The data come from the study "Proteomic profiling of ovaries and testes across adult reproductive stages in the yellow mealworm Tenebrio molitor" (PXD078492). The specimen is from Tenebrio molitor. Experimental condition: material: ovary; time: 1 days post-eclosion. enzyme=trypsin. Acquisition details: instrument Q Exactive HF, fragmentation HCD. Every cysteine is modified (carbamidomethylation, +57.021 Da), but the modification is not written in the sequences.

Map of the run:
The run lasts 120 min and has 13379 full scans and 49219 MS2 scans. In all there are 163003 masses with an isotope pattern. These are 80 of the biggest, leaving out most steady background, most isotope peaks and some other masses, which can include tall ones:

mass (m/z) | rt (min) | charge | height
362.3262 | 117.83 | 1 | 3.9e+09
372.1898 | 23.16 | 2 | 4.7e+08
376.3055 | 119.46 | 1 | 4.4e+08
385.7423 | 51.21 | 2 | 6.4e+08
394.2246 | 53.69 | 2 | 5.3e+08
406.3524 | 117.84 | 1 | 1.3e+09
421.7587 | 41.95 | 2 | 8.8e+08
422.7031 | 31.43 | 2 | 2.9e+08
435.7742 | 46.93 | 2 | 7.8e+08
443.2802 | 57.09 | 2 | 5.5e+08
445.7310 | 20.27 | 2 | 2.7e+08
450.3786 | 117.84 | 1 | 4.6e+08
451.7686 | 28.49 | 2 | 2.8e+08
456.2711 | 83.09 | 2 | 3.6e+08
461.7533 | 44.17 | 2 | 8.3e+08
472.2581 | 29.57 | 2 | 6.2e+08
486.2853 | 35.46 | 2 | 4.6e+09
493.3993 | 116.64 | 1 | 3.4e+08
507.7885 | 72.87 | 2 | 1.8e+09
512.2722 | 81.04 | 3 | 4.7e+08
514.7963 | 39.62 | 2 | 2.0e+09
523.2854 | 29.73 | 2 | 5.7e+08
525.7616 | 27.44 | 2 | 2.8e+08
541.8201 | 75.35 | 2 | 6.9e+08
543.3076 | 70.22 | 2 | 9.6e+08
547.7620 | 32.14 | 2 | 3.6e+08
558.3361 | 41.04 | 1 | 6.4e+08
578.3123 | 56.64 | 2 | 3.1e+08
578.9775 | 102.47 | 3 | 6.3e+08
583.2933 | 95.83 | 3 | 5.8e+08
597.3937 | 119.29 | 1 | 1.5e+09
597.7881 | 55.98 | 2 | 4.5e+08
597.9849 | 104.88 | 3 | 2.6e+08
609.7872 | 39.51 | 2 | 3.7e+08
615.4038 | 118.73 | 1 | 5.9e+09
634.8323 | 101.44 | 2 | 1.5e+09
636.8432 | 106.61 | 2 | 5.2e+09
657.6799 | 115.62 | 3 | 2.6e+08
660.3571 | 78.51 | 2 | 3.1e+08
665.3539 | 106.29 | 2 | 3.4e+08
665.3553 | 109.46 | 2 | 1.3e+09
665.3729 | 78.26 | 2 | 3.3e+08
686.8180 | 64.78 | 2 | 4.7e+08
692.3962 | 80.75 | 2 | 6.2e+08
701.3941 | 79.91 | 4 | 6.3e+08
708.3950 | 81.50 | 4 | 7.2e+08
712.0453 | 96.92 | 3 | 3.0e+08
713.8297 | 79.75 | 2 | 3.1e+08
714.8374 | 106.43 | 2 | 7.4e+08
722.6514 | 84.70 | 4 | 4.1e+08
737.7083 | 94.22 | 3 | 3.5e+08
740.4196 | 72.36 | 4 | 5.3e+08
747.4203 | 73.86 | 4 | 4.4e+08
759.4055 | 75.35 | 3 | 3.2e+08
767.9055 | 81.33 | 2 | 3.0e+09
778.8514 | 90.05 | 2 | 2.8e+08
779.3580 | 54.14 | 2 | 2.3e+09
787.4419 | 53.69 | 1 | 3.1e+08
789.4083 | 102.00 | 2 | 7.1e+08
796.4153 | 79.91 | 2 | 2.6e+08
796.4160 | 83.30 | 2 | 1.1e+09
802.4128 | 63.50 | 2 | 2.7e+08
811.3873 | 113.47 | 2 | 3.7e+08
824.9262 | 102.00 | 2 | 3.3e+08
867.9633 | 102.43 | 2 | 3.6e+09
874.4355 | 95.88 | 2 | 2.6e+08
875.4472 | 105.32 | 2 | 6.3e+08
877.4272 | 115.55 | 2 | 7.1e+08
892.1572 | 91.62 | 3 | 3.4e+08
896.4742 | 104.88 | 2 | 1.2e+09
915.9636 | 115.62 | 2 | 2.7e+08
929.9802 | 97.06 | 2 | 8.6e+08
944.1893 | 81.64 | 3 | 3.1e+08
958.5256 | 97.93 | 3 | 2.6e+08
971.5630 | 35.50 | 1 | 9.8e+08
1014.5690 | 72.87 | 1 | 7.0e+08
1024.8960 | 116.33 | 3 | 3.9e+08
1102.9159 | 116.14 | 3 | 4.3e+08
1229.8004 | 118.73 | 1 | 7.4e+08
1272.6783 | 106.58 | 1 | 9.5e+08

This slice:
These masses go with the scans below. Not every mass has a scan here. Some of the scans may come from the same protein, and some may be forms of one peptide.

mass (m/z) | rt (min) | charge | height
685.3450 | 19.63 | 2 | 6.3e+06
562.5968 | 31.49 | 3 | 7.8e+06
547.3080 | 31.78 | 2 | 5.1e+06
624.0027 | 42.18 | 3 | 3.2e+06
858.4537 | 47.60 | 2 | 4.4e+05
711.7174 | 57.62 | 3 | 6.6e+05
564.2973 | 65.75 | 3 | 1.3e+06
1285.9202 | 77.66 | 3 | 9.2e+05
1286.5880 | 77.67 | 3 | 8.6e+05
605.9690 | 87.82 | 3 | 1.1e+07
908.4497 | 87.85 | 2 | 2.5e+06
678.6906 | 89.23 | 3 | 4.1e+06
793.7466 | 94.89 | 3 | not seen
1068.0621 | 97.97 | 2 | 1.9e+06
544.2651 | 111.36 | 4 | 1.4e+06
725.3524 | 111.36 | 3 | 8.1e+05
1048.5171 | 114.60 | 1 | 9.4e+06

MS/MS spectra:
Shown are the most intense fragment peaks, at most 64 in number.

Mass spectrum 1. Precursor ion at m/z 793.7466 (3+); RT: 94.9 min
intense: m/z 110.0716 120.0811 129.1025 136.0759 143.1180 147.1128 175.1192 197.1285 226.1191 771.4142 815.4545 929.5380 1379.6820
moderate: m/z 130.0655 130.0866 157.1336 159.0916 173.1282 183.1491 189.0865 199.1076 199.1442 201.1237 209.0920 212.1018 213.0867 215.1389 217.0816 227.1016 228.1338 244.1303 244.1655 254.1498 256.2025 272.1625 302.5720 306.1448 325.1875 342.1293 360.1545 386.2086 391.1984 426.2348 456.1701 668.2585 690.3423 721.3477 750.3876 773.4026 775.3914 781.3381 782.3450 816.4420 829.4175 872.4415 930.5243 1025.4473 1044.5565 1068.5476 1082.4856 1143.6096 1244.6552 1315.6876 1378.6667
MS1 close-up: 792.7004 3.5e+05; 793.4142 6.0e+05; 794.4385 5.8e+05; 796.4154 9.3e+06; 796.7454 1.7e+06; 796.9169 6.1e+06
Identified fragments: F immonium (120.0811), y1-H2O (129.1025), y1-NH3 (130.0866), y1 (147.1128), b2-H2O (226.1191), b2-NH3 (227.1016), b2 (244.1303), b3 (391.1984), b13-H2O++ (773.4026), y7 (815.4545)
Interpretation: DKFEANLDVQQFKPEEITVK picked at isotope +1, possible

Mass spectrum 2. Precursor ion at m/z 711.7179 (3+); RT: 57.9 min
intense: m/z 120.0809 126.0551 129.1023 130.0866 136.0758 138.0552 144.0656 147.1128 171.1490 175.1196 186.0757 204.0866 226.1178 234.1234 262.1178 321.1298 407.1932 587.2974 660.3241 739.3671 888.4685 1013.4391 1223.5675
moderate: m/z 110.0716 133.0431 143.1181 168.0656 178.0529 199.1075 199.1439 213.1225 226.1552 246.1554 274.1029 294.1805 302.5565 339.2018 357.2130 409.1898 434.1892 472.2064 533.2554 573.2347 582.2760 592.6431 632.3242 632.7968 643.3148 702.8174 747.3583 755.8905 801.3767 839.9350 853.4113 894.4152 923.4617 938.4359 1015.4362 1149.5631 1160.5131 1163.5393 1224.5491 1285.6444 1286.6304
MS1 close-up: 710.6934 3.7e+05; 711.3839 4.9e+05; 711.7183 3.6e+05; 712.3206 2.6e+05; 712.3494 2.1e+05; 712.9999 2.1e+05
Identified fragments: Y immonium (136.0758), y1 (175.1196), b3-H2O (339.2018), b3 (357.2130), y5 (587.2974), y18+++ (592.6431), y13++ (643.3148), y15++ (755.8905), y17++ (839.9350), y18++ (888.4685), y13 (1285.6444)
Interpretation: KVEPPAPKPGPGGAYVPPSMR picked at isotope +1, probable

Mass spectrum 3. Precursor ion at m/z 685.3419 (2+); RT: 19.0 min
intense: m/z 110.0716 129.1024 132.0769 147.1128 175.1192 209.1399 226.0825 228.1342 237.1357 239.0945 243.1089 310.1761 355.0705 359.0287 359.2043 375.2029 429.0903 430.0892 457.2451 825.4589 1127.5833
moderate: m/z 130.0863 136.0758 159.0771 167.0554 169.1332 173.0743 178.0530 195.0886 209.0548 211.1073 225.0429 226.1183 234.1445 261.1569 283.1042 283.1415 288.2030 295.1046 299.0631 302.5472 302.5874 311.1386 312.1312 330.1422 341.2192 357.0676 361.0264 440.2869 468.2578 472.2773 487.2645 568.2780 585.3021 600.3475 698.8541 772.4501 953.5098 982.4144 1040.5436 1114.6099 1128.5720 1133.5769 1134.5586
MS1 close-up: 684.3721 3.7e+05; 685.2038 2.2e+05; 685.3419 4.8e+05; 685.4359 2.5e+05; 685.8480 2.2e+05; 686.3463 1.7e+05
Identified fragments: y1 (175.1192), b2-NH3 (226.0825), b2 (243.1089), b3-H2O (312.1312), b3 (330.1422), y3 (359.2043), y8-H2O++ (468.2578), y4 (487.2645), y5 (600.3475), y7 (825.4589), y8 (953.5098), y9 (1040.5436), y10 (1127.5833)
Interpretation: NQSSQPQIQPSR, confident

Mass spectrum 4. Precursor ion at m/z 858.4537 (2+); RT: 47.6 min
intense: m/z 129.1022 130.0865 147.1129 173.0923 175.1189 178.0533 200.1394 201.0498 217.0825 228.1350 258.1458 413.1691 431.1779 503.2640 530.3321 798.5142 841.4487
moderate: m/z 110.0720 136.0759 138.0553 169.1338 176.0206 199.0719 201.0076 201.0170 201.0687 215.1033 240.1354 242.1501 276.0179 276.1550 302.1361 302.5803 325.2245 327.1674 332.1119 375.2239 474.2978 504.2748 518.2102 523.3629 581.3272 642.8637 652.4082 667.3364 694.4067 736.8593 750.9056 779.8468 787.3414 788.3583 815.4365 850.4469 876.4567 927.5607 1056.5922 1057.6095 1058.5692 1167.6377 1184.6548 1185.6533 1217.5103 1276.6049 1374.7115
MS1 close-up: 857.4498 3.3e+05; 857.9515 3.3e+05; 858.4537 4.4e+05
Identified fragments: y1-H2O (129.1022), y1-NH3 (130.0865), y1 (147.1129), b2 (215.1033), y2-H2O (258.1458), y2 (276.1550), b3 (302.1361), internal PVK (325.2245), internal DSE (332.1119), y3 (375.2239), b4-H2O (413.1691), b4 (431.1779), y4 (474.2978), internal PVKVV (523.3629), internal PVKVVE (652.4082), b7 (787.3414), y7 (798.5142), y8 (927.5607), y9 (1056.5922), y10-NH3 (1167.6377), y10 (1184.6548), y10 isotope (1185.6533)
Interpretation: VDSEVQEEPVKVVEK picked at isotope +2, confident

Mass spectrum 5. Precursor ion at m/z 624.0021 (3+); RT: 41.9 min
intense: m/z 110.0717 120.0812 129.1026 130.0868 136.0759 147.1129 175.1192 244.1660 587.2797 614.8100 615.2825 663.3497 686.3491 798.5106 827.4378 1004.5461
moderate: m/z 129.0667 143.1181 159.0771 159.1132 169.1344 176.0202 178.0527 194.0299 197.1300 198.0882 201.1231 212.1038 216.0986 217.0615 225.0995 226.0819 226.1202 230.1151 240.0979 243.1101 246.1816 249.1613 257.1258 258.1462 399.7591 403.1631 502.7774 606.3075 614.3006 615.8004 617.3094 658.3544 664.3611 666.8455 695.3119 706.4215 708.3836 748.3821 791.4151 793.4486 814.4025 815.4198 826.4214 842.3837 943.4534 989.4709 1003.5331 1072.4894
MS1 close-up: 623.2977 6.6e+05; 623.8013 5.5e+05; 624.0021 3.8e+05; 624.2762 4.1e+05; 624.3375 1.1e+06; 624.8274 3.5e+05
Identified fragments: y1-H2O (129.1026), y1-NH3 (130.0868), y1 (147.1129), y2-H2O (258.1462), y7++ (399.7591), b5 (587.2797), a6 (658.3544), b6 (686.3491), y7 (798.5106), b7 (814.4025), b8 (943.4534), b9 (1072.4894)
Interpretation: RVDSEVQEEPVKVVEK, probable

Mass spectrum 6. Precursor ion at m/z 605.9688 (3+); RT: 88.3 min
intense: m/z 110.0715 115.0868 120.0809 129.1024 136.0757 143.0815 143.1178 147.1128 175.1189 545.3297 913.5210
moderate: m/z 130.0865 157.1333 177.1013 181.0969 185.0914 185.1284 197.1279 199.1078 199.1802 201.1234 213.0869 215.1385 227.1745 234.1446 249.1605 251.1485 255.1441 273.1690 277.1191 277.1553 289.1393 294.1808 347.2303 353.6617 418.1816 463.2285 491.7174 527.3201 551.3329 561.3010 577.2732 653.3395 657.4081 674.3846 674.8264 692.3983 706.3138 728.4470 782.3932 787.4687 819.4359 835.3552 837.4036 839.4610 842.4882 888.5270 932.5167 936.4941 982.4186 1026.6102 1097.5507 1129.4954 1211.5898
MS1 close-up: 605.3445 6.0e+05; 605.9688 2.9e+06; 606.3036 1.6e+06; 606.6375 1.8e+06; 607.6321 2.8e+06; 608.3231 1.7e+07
Identified fragments: H immonium (110.0715), a2 (115.0868), F immonium (120.0809), y1-H2O (129.1024), y1-NH3 (130.0865), b2 (143.0815), y1 (147.1128), internal PT-H2O (181.0969), internal PD-CO (185.0914), internal TL-H2O (197.1279), internal PT (199.1078), internal LS (201.1234), internal PD (213.0869), internal TL (215.1385), y2 (234.1446), internal IH (251.1485), y5++ (273.1690), internal EF (277.1191), y3 (347.2303), internal PDIH (463.2285), y5-H2O (527.3201), y5 (545.3297), internal PDIHN (577.2732), y6-H2O (674.3846), y11++ (674.8264), y6 (692.3983), internal PDIHNE (706.3138), y14++ (837.4036), y7 (839.4610), y9 (1097.5507), y10 (1211.5898)
Interpretation: AAPDIHNEEFFPTLSK, confident

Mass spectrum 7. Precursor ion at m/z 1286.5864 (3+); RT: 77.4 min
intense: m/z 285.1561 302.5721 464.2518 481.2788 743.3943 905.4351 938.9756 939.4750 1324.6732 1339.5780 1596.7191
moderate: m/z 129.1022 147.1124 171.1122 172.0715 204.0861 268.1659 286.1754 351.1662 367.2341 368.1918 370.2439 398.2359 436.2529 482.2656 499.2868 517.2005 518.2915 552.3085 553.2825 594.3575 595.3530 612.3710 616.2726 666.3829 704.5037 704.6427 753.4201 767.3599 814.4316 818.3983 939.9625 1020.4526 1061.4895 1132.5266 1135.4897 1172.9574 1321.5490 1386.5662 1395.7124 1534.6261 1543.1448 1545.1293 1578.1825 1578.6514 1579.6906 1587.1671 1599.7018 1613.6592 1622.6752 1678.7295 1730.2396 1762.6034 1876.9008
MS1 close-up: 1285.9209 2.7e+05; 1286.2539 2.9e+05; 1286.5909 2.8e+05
Identified fragments: y1-H2O (129.1022), y1 (147.1124), b2 (171.1122), internal TIA-H2O (268.1659), b3 (285.1561), internal TIA (286.1754), a4 (370.2439), b4 (398.2359), b5-H2O (481.2788), b5-NH3 (482.2656), b5 (499.2868), y4 (518.2915), b6-H2O (594.3575), b6-NH3 (595.3530), b6 (612.3710), b7-NH3 (666.3829), b8-NH3 (753.4201), y7 (818.3983), y8 (905.4351), y9 (1020.4526), y10 (1135.4897), y12-H2O (1321.5490), y12 (1339.5780), y29-NH3++ (1534.6261), y29++ (1543.1448), y30-NH3++ (1578.1825), y14-NH3 (1578.6514), y31-NH3++ (1613.6592), y32++ (1678.7295)
Interpretation: IGNLTIASPTDGSTGATETNTEQQQGFDDSGQDNEKK picked at isotope +3, unlikely; IGNLTIASPTDGSTGATETN[Deamidated]TEQQQGFDDSGQDNEKK picked at isotope +2, unlikely; IGNLTIASPTDGSTGATETNTEQ[Deamidated]QQGFDDSGQDNEKK picked at isotope +2, unlikely; IGNLTIASPTDGSTGATETNTEQQQ[Deamidated]GFDDSGQDNEKK picked at isotope +2, unlikely

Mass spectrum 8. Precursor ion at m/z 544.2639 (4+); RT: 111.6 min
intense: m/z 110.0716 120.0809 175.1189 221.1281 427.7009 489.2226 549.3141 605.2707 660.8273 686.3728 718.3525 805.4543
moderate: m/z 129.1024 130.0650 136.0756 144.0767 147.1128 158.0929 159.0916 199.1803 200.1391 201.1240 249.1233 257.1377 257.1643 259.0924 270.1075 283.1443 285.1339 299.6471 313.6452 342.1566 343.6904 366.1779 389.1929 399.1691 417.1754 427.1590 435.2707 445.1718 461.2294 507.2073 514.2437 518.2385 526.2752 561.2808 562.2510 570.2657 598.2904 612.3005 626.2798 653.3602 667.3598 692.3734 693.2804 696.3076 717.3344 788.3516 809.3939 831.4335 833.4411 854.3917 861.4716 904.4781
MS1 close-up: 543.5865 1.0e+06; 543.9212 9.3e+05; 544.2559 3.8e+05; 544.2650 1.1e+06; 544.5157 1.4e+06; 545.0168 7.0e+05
Identified fragments: H immonium (110.0716), F immonium (120.0809), y1-NH3 (158.0929), y1 (175.1189), a2 (257.1377), internal DPG (270.1075), b2 (285.1339), b5++ (313.6452), b3 (342.1566), y5++ (343.6904), internal HLD (366.1779), internal PGDF (417.1754), b7++ (427.7009), y3 (435.2707), a4 (461.2294), b4 (489.2226), y8++ (526.2752), y4 (549.3141), b10++ (562.2510), a5 (598.2904), y10++ (612.3005), b5 (626.2798), y11++ (660.8273), y5 (686.3728), y6 (833.4411), b7 (854.3917), y7 (904.4781)
Interpretation: HFGFHLDPGDFAFHNFLR, confident

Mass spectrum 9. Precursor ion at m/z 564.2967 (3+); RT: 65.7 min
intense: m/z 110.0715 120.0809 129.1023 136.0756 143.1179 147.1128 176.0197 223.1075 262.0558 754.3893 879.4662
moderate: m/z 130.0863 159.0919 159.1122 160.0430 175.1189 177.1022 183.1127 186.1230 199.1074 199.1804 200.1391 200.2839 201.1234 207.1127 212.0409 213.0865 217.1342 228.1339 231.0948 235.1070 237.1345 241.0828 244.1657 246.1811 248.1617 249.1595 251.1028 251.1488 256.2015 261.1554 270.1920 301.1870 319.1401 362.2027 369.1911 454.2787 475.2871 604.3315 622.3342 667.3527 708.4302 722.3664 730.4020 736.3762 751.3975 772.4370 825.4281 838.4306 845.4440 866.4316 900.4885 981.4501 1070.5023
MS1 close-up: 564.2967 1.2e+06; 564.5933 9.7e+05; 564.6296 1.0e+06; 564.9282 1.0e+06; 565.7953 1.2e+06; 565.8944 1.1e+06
Identified fragments: F immonium (120.0809), y1-H2O (129.1023), y1-NH3 (130.0863), y1 (147.1128), b3-H2O++ (175.1189), y2 (261.1554), b2 (270.1920), y3 (362.2027), y4 (475.2871), y5 (604.3315), b6 (667.3527), b7-H2O (736.3762), y6 (751.3975), b7 (754.3893), y7 (838.4306)
Interpretation: RLPQGDSVSFELTNK, likely

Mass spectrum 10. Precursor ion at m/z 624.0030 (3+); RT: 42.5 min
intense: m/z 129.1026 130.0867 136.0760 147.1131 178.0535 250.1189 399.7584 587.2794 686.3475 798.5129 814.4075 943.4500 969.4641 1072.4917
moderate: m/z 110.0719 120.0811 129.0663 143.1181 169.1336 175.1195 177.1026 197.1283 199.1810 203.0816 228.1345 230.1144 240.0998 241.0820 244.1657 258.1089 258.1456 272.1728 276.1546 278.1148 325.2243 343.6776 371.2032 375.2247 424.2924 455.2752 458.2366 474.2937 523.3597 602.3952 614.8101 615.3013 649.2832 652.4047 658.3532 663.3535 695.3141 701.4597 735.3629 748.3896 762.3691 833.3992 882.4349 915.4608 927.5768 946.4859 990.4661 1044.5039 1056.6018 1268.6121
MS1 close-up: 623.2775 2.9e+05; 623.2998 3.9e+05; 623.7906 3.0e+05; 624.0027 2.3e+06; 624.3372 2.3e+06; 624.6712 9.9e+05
The same precursor as scan 5. The peaks in common include that scan's b5, b6, b7, b8, b9, y1, y7 and y7++.
Identified fragments: b2-NH3++ (120.0811), y1-H2O (129.1026), y1-NH3 (130.0867), y1 (147.1131), internal PV-CO (169.1336), b3-H2O++ (177.1026), internal PV (197.1283), internal VQ (228.1345), internal QE-CO (230.1144), internal QE-H2O (240.0998), internal QE (258.1089), y2-H2O (258.1456), y2 (276.1546), internal PVK (325.2243), b6++ (343.6776), b3 (371.2032), y3 (375.2247), y7++ (399.7584), internal PVKV (424.2924), y8-H2O++ (455.2752), b4 (458.2366), y4 (474.2937), internal PVKVV (523.3597), b5 (587.2794), internal PVKVVE (652.4047), a6 (658.3532), b6 (686.3475), y6 (701.4597), b13++ (748.3896), y7 (798.5129), b7 (814.4075), a8 (915.4608), b8 (943.4500), a9 (1044.5039), y9 (1056.6018), b9 (1072.4917), b11 (1268.6121)
Interpretation: RVDSEVQEEPVKVVEK, confident

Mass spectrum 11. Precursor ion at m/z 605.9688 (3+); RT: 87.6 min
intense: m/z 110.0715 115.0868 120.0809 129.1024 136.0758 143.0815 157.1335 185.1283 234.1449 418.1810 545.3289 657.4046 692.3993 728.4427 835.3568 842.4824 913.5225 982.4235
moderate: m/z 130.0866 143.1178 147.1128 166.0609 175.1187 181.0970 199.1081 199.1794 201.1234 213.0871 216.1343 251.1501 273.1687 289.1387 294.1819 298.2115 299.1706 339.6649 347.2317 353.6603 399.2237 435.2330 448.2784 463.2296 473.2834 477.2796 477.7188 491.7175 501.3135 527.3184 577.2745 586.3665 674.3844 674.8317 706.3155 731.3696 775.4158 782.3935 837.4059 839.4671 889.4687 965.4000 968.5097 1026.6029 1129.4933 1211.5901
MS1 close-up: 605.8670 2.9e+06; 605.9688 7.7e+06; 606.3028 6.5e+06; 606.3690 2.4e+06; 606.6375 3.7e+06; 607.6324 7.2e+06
The same precursor as scan 6. Shared peaks include scan 6's y3, y5, y5++, y6, y7, y10, y11++ and y14++.
Identified fragments: H immonium (110.0715), a2 (115.0868), F immonium (120.0809), y1-H2O (129.1024), y1-NH3 (130.0866), b2 (143.0815), y1 (147.1128), internal PT-H2O (181.0970), internal PT (199.1081), internal LS (201.1234), internal PD (213.0871), y2-H2O (216.1343), y2 (234.1449), internal IH (251.1501), y5++ (273.1687), y3 (347.2317), internal PTLS (399.2237), y4 (448.2784), internal PDIH (463.2296), y5-H2O (527.3184), y5 (545.3289), internal PDIHN (577.2745), y6-H2O (674.3844), y11++ (674.8317), y6 (692.3993), internal PDIHNE (706.3155), y12++ (731.3696), y14++ (837.4059), y7 (839.4671), y8 (968.5097), y10 (1211.5901)
Interpretation: AAPDIHNEEFFPTLSK, confident

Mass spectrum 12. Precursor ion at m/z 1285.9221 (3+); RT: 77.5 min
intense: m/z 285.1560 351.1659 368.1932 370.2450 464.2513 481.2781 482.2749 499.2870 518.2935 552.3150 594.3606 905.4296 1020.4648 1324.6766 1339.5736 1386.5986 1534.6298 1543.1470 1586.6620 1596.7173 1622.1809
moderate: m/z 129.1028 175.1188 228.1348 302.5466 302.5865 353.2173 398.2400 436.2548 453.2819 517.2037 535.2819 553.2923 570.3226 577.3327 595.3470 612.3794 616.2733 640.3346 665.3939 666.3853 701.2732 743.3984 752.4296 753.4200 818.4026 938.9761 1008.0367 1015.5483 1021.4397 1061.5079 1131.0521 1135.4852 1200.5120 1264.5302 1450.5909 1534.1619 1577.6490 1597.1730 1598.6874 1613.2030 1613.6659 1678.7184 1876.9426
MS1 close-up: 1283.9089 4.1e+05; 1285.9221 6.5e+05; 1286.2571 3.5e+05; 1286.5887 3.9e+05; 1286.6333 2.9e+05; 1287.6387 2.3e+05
Identified fragments: y1-H2O (129.1028), internal NL (228.1348), b3 (285.1560), a4 (370.2450), b4 (398.2400), b5-H2O (481.2781), b5 (499.2870), y4 (518.2935), b6-H2O (594.3606), b6-NH3 (595.3470), b6 (612.3794), b7-H2O (665.3939), b7-NH3 (666.3853), b8-H2O (752.4296), b8-NH3 (753.4200), y7 (818.4026), y8 (905.4296), y9 (1020.4648), y10 (1135.4852), y11-H2O (1264.5302), y12 (1339.5736), y26++ (1386.5986), y13-NH3 (1450.5909), y29-H2O++ (1534.1619), y29-NH3++ (1534.6298), y29++ (1543.1470), y30-H2O++ (1577.6490), y30++ (1586.6620), y31-H2O++ (1613.2030), y31-NH3++ (1613.6659), y31++ (1622.1809), y32++ (1678.7184)
Interpretation: IGNLTIASPTDGSTGATETNTEQQQGFDDSGQDNEKK picked at isotope +1, probable

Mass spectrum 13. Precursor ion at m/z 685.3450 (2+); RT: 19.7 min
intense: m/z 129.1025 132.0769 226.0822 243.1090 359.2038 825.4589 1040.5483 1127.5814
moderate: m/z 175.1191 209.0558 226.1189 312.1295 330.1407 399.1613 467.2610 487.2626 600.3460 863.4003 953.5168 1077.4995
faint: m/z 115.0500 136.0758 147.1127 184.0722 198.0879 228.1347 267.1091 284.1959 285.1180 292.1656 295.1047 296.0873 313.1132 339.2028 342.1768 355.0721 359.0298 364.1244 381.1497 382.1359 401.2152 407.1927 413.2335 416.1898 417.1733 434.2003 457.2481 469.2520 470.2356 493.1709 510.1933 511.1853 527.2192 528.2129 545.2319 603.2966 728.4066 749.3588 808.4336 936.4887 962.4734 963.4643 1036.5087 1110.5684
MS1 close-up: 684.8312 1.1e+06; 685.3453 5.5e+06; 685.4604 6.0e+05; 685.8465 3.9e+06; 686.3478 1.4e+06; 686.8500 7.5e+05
Same precursor as scan 3. Shared peaks include that scan's y1, y3, y4, y5, y7, y8, y9 and y10.
Identified fragments: y1 (175.1191), b2-NH3 (226.0822), internal QP (226.1189), b2 (243.1090), b3-H2O (312.1295), b3-NH3 (313.1132), b3 (330.1407), internal PQI (339.2028), y3-NH3 (342.1768), y3 (359.2038), b4-H2O (399.1613), y7++ (413.2335), b4 (417.1733), internal QPQI (467.2610), y4-H2O (469.2520), y4-NH3 (470.2356), y4 (487.2626), b5-H2O (527.2192), b5 (545.2319), y5 (600.3460), y6 (728.4066), y7-NH3 (808.4336), y7 (825.4589), y8-NH3 (936.4887), y8 (953.5168), y9 (1040.5483), y10 (1127.5814)
Interpretation: NQSSQPQIQPSR, confident

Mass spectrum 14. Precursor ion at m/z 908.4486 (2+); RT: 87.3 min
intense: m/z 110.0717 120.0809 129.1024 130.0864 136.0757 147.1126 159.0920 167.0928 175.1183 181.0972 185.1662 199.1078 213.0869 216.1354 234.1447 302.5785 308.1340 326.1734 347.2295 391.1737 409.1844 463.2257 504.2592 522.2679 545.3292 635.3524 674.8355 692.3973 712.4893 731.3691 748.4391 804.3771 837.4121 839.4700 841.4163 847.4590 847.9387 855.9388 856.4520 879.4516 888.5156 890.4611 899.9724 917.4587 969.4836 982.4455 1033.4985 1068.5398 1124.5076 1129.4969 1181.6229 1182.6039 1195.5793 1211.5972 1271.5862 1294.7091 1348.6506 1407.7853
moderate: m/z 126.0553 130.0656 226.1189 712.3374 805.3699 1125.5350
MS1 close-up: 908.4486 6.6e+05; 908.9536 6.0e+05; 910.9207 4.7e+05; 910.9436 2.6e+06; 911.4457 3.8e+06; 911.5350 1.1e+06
Same neutral mass as scan 6, in a different charge state. Shared peaks include scan 6's y2, y3, y5, y6, y7, y10, y11++ and y14++.
Identified fragments: H immonium (110.0717), F immonium (120.0809), y1-H2O (129.1024), y1-NH3 (130.0864), y1 (147.1126), y2-H2O (216.1354), y2 (234.1447), internal PDI (326.1734), y3 (347.2295), y5 (545.3292), y11++ (674.8355), y6 (692.3973), y12++ (731.3691), y14++ (837.4121), y7 (839.4700), b10 (1124.5076), y10 (1211.5972), y11 (1348.6506)
Interpretation: AAPDIHNEEFFPTLSK, confident

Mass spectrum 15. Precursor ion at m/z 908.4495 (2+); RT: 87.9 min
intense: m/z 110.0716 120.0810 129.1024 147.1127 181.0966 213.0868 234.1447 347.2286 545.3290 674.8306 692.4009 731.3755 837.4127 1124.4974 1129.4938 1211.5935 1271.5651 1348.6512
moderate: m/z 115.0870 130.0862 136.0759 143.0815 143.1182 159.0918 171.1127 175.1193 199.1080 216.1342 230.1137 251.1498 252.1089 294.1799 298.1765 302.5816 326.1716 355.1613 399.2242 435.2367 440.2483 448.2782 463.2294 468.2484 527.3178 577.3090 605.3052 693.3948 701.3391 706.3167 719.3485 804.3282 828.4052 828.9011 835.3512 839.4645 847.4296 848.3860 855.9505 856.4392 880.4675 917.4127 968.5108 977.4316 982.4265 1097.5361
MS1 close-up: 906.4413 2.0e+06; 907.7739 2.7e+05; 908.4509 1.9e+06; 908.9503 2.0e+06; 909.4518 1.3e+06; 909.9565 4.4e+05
The same neutral mass as scan 6, in a different charge state and at about the same time. The peaks in common include that scan's y2, y3, y5, y6, y7, y10, y11++ and y14++.
Identified fragments: H immonium (110.0716), a2 (115.0870), F immonium (120.0810), y1-H2O (129.1024), y1-NH3 (130.0862), b2 (143.0815), y1 (147.1127), internal PT-CO (171.1127), internal PT-H2O (181.0966), internal PT (199.1080), internal PD (213.0868), y2-H2O (216.1342), y2 (234.1447), internal IH (251.1498), internal HN (252.1089), internal PDI (326.1716), y3 (347.2286), b4 (355.1613), internal PTLS (399.2242), a5 (440.2483), y4 (448.2782), internal PDIH (463.2294), b5 (468.2484), y5-H2O (527.3178), y5 (545.3290), a6 (577.3090), b6 (605.3052), y11++ (674.8306), y6 (692.4009), b7-H2O (701.3391), internal PDIHNE (706.3167), b7 (719.3485), y12++ (731.3755), y14-H2O++ (828.4052), y14-NH3++ (828.9011), y14++ (837.4127), y7 (839.4645), b8 (848.3860), y8 (968.5108), b9 (977.4316), b10 (1124.4974), y10 (1211.5935), b11 (1271.5651), y11 (1348.6512)
Interpretation: AAPDIHNEEFFPTLSK, confident

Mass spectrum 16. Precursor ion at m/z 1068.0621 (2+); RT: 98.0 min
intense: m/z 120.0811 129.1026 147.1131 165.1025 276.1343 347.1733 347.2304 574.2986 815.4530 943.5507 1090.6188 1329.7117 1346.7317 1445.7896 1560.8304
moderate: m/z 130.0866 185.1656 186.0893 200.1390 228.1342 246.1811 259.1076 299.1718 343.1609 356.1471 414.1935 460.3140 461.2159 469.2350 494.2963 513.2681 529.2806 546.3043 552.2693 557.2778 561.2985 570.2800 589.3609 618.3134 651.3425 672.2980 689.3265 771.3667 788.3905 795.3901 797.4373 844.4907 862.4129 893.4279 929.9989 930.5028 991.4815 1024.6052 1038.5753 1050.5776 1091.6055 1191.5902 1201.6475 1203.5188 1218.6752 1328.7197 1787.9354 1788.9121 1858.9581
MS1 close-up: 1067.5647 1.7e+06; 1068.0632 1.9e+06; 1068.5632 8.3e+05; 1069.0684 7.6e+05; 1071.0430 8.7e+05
Identified fragments: F immonium (120.0811), y1-H2O (129.1026), y1-NH3 (130.0866), y1 (147.1131), internal AN (186.0893), internal NL-CO (200.1390), internal NL (228.1342), y2 (246.1811), b2-NH3 (259.1076), b2 (276.1343), internal ANL (299.1718), internal NLD (343.1609), b3 (347.1733), y3 (347.2304), internal PEE (356.1471), y4 (460.3140), b4 (461.2159), a5 (546.3043), b5-NH3 (557.2778), internal PEEIT (570.2800), b5 (574.2986), y5 (589.3609), b11-H2O++ (651.3425), b6-NH3 (672.2980), b6 (689.3265), b7-NH3 (771.3667), b7 (788.3905), y7-H2O (797.4373), y7 (815.4530), y16++ (929.9989), y16++ isotope (930.5028), y8 (943.5507), y9 (1090.6188), b10 (1191.5902), y10-NH3 (1201.6475), y10 (1218.6752), y11-H2O (1328.7197), y11-NH3 (1329.7117), y11 (1346.7317), y12 (1445.7896), y13 (1560.8304), y15 (1787.9354)
Interpretation: FQANLDVQQFKPEEITVK picked at isotope +1, probable

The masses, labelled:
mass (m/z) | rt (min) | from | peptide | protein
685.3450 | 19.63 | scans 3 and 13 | NQSSQPQIQPSR | Uncharacterized protein (A0A8J6HHP4)
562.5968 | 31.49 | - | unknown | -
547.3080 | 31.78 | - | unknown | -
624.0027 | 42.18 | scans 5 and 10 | RVDSEVQEEPVKVVEK | Uncharacterized protein (A0A8J6HHP4)
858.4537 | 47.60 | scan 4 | VDSEVQEEPVKVVEK picked at isotope +2 | Uncharacterized protein (A0A8J6HHP4)
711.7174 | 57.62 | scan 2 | KVEPPAPKPGPGGAYVPPSMR picked at isotope +1 | Uncharacterized protein (A0A8J6HHP4)
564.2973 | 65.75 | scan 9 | RLPQGDSVSFELTNK (uncertain) | -
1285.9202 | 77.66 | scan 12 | IGNLTIASPTDGSTGATETNTEQQQGFDDSGQDNEKK picked at isotope +1 | Uncharacterized protein (A0A8J6HHP4)
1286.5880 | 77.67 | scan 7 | IGNLTIASPTDGSTGATETNTEQQQGFDDSGQDNEKK picked at isotope +3 (uncertain) | Uncharacterized protein (A0A8J6HHP4)
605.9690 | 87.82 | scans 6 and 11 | AAPDIHNEEFFPTLSK | Uncharacterized protein (A0A8J6HHP4)
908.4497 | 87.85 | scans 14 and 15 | AAPDIHNEEFFPTLSK | Uncharacterized protein (A0A8J6HHP4)
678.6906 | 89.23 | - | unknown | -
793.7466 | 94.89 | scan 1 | DKFEANLDVQQFKPEEITVK picked at isotope +1 (uncertain) | SHSP domain-containing protein (A0A8J6H9A3), if the peptide is right
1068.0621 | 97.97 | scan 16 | FQANLDVQQFKPEEITVK picked at isotope +1 | SHSP domain-containing protein (A0A8J6H942)
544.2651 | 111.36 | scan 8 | HFGFHLDPGDFAFHNFLR | SHSP domain-containing protein (A0A8J6H9A3)
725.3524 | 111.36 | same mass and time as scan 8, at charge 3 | HFGFHLDPGDFAFHNFLR | SHSP domain-containing protein (A0A8J6H9A3)
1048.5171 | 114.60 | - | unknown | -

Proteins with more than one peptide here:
- Scans 2, 3, 4, 5, 6, 7, 10, 11, 12, 13, 14 and 15: 6 peptides of Uncharacterized protein (GEV33_008379, A0A8J6HHP4). These scans cover residues 78-114, 120-168 and 173-188 of its 470 residues.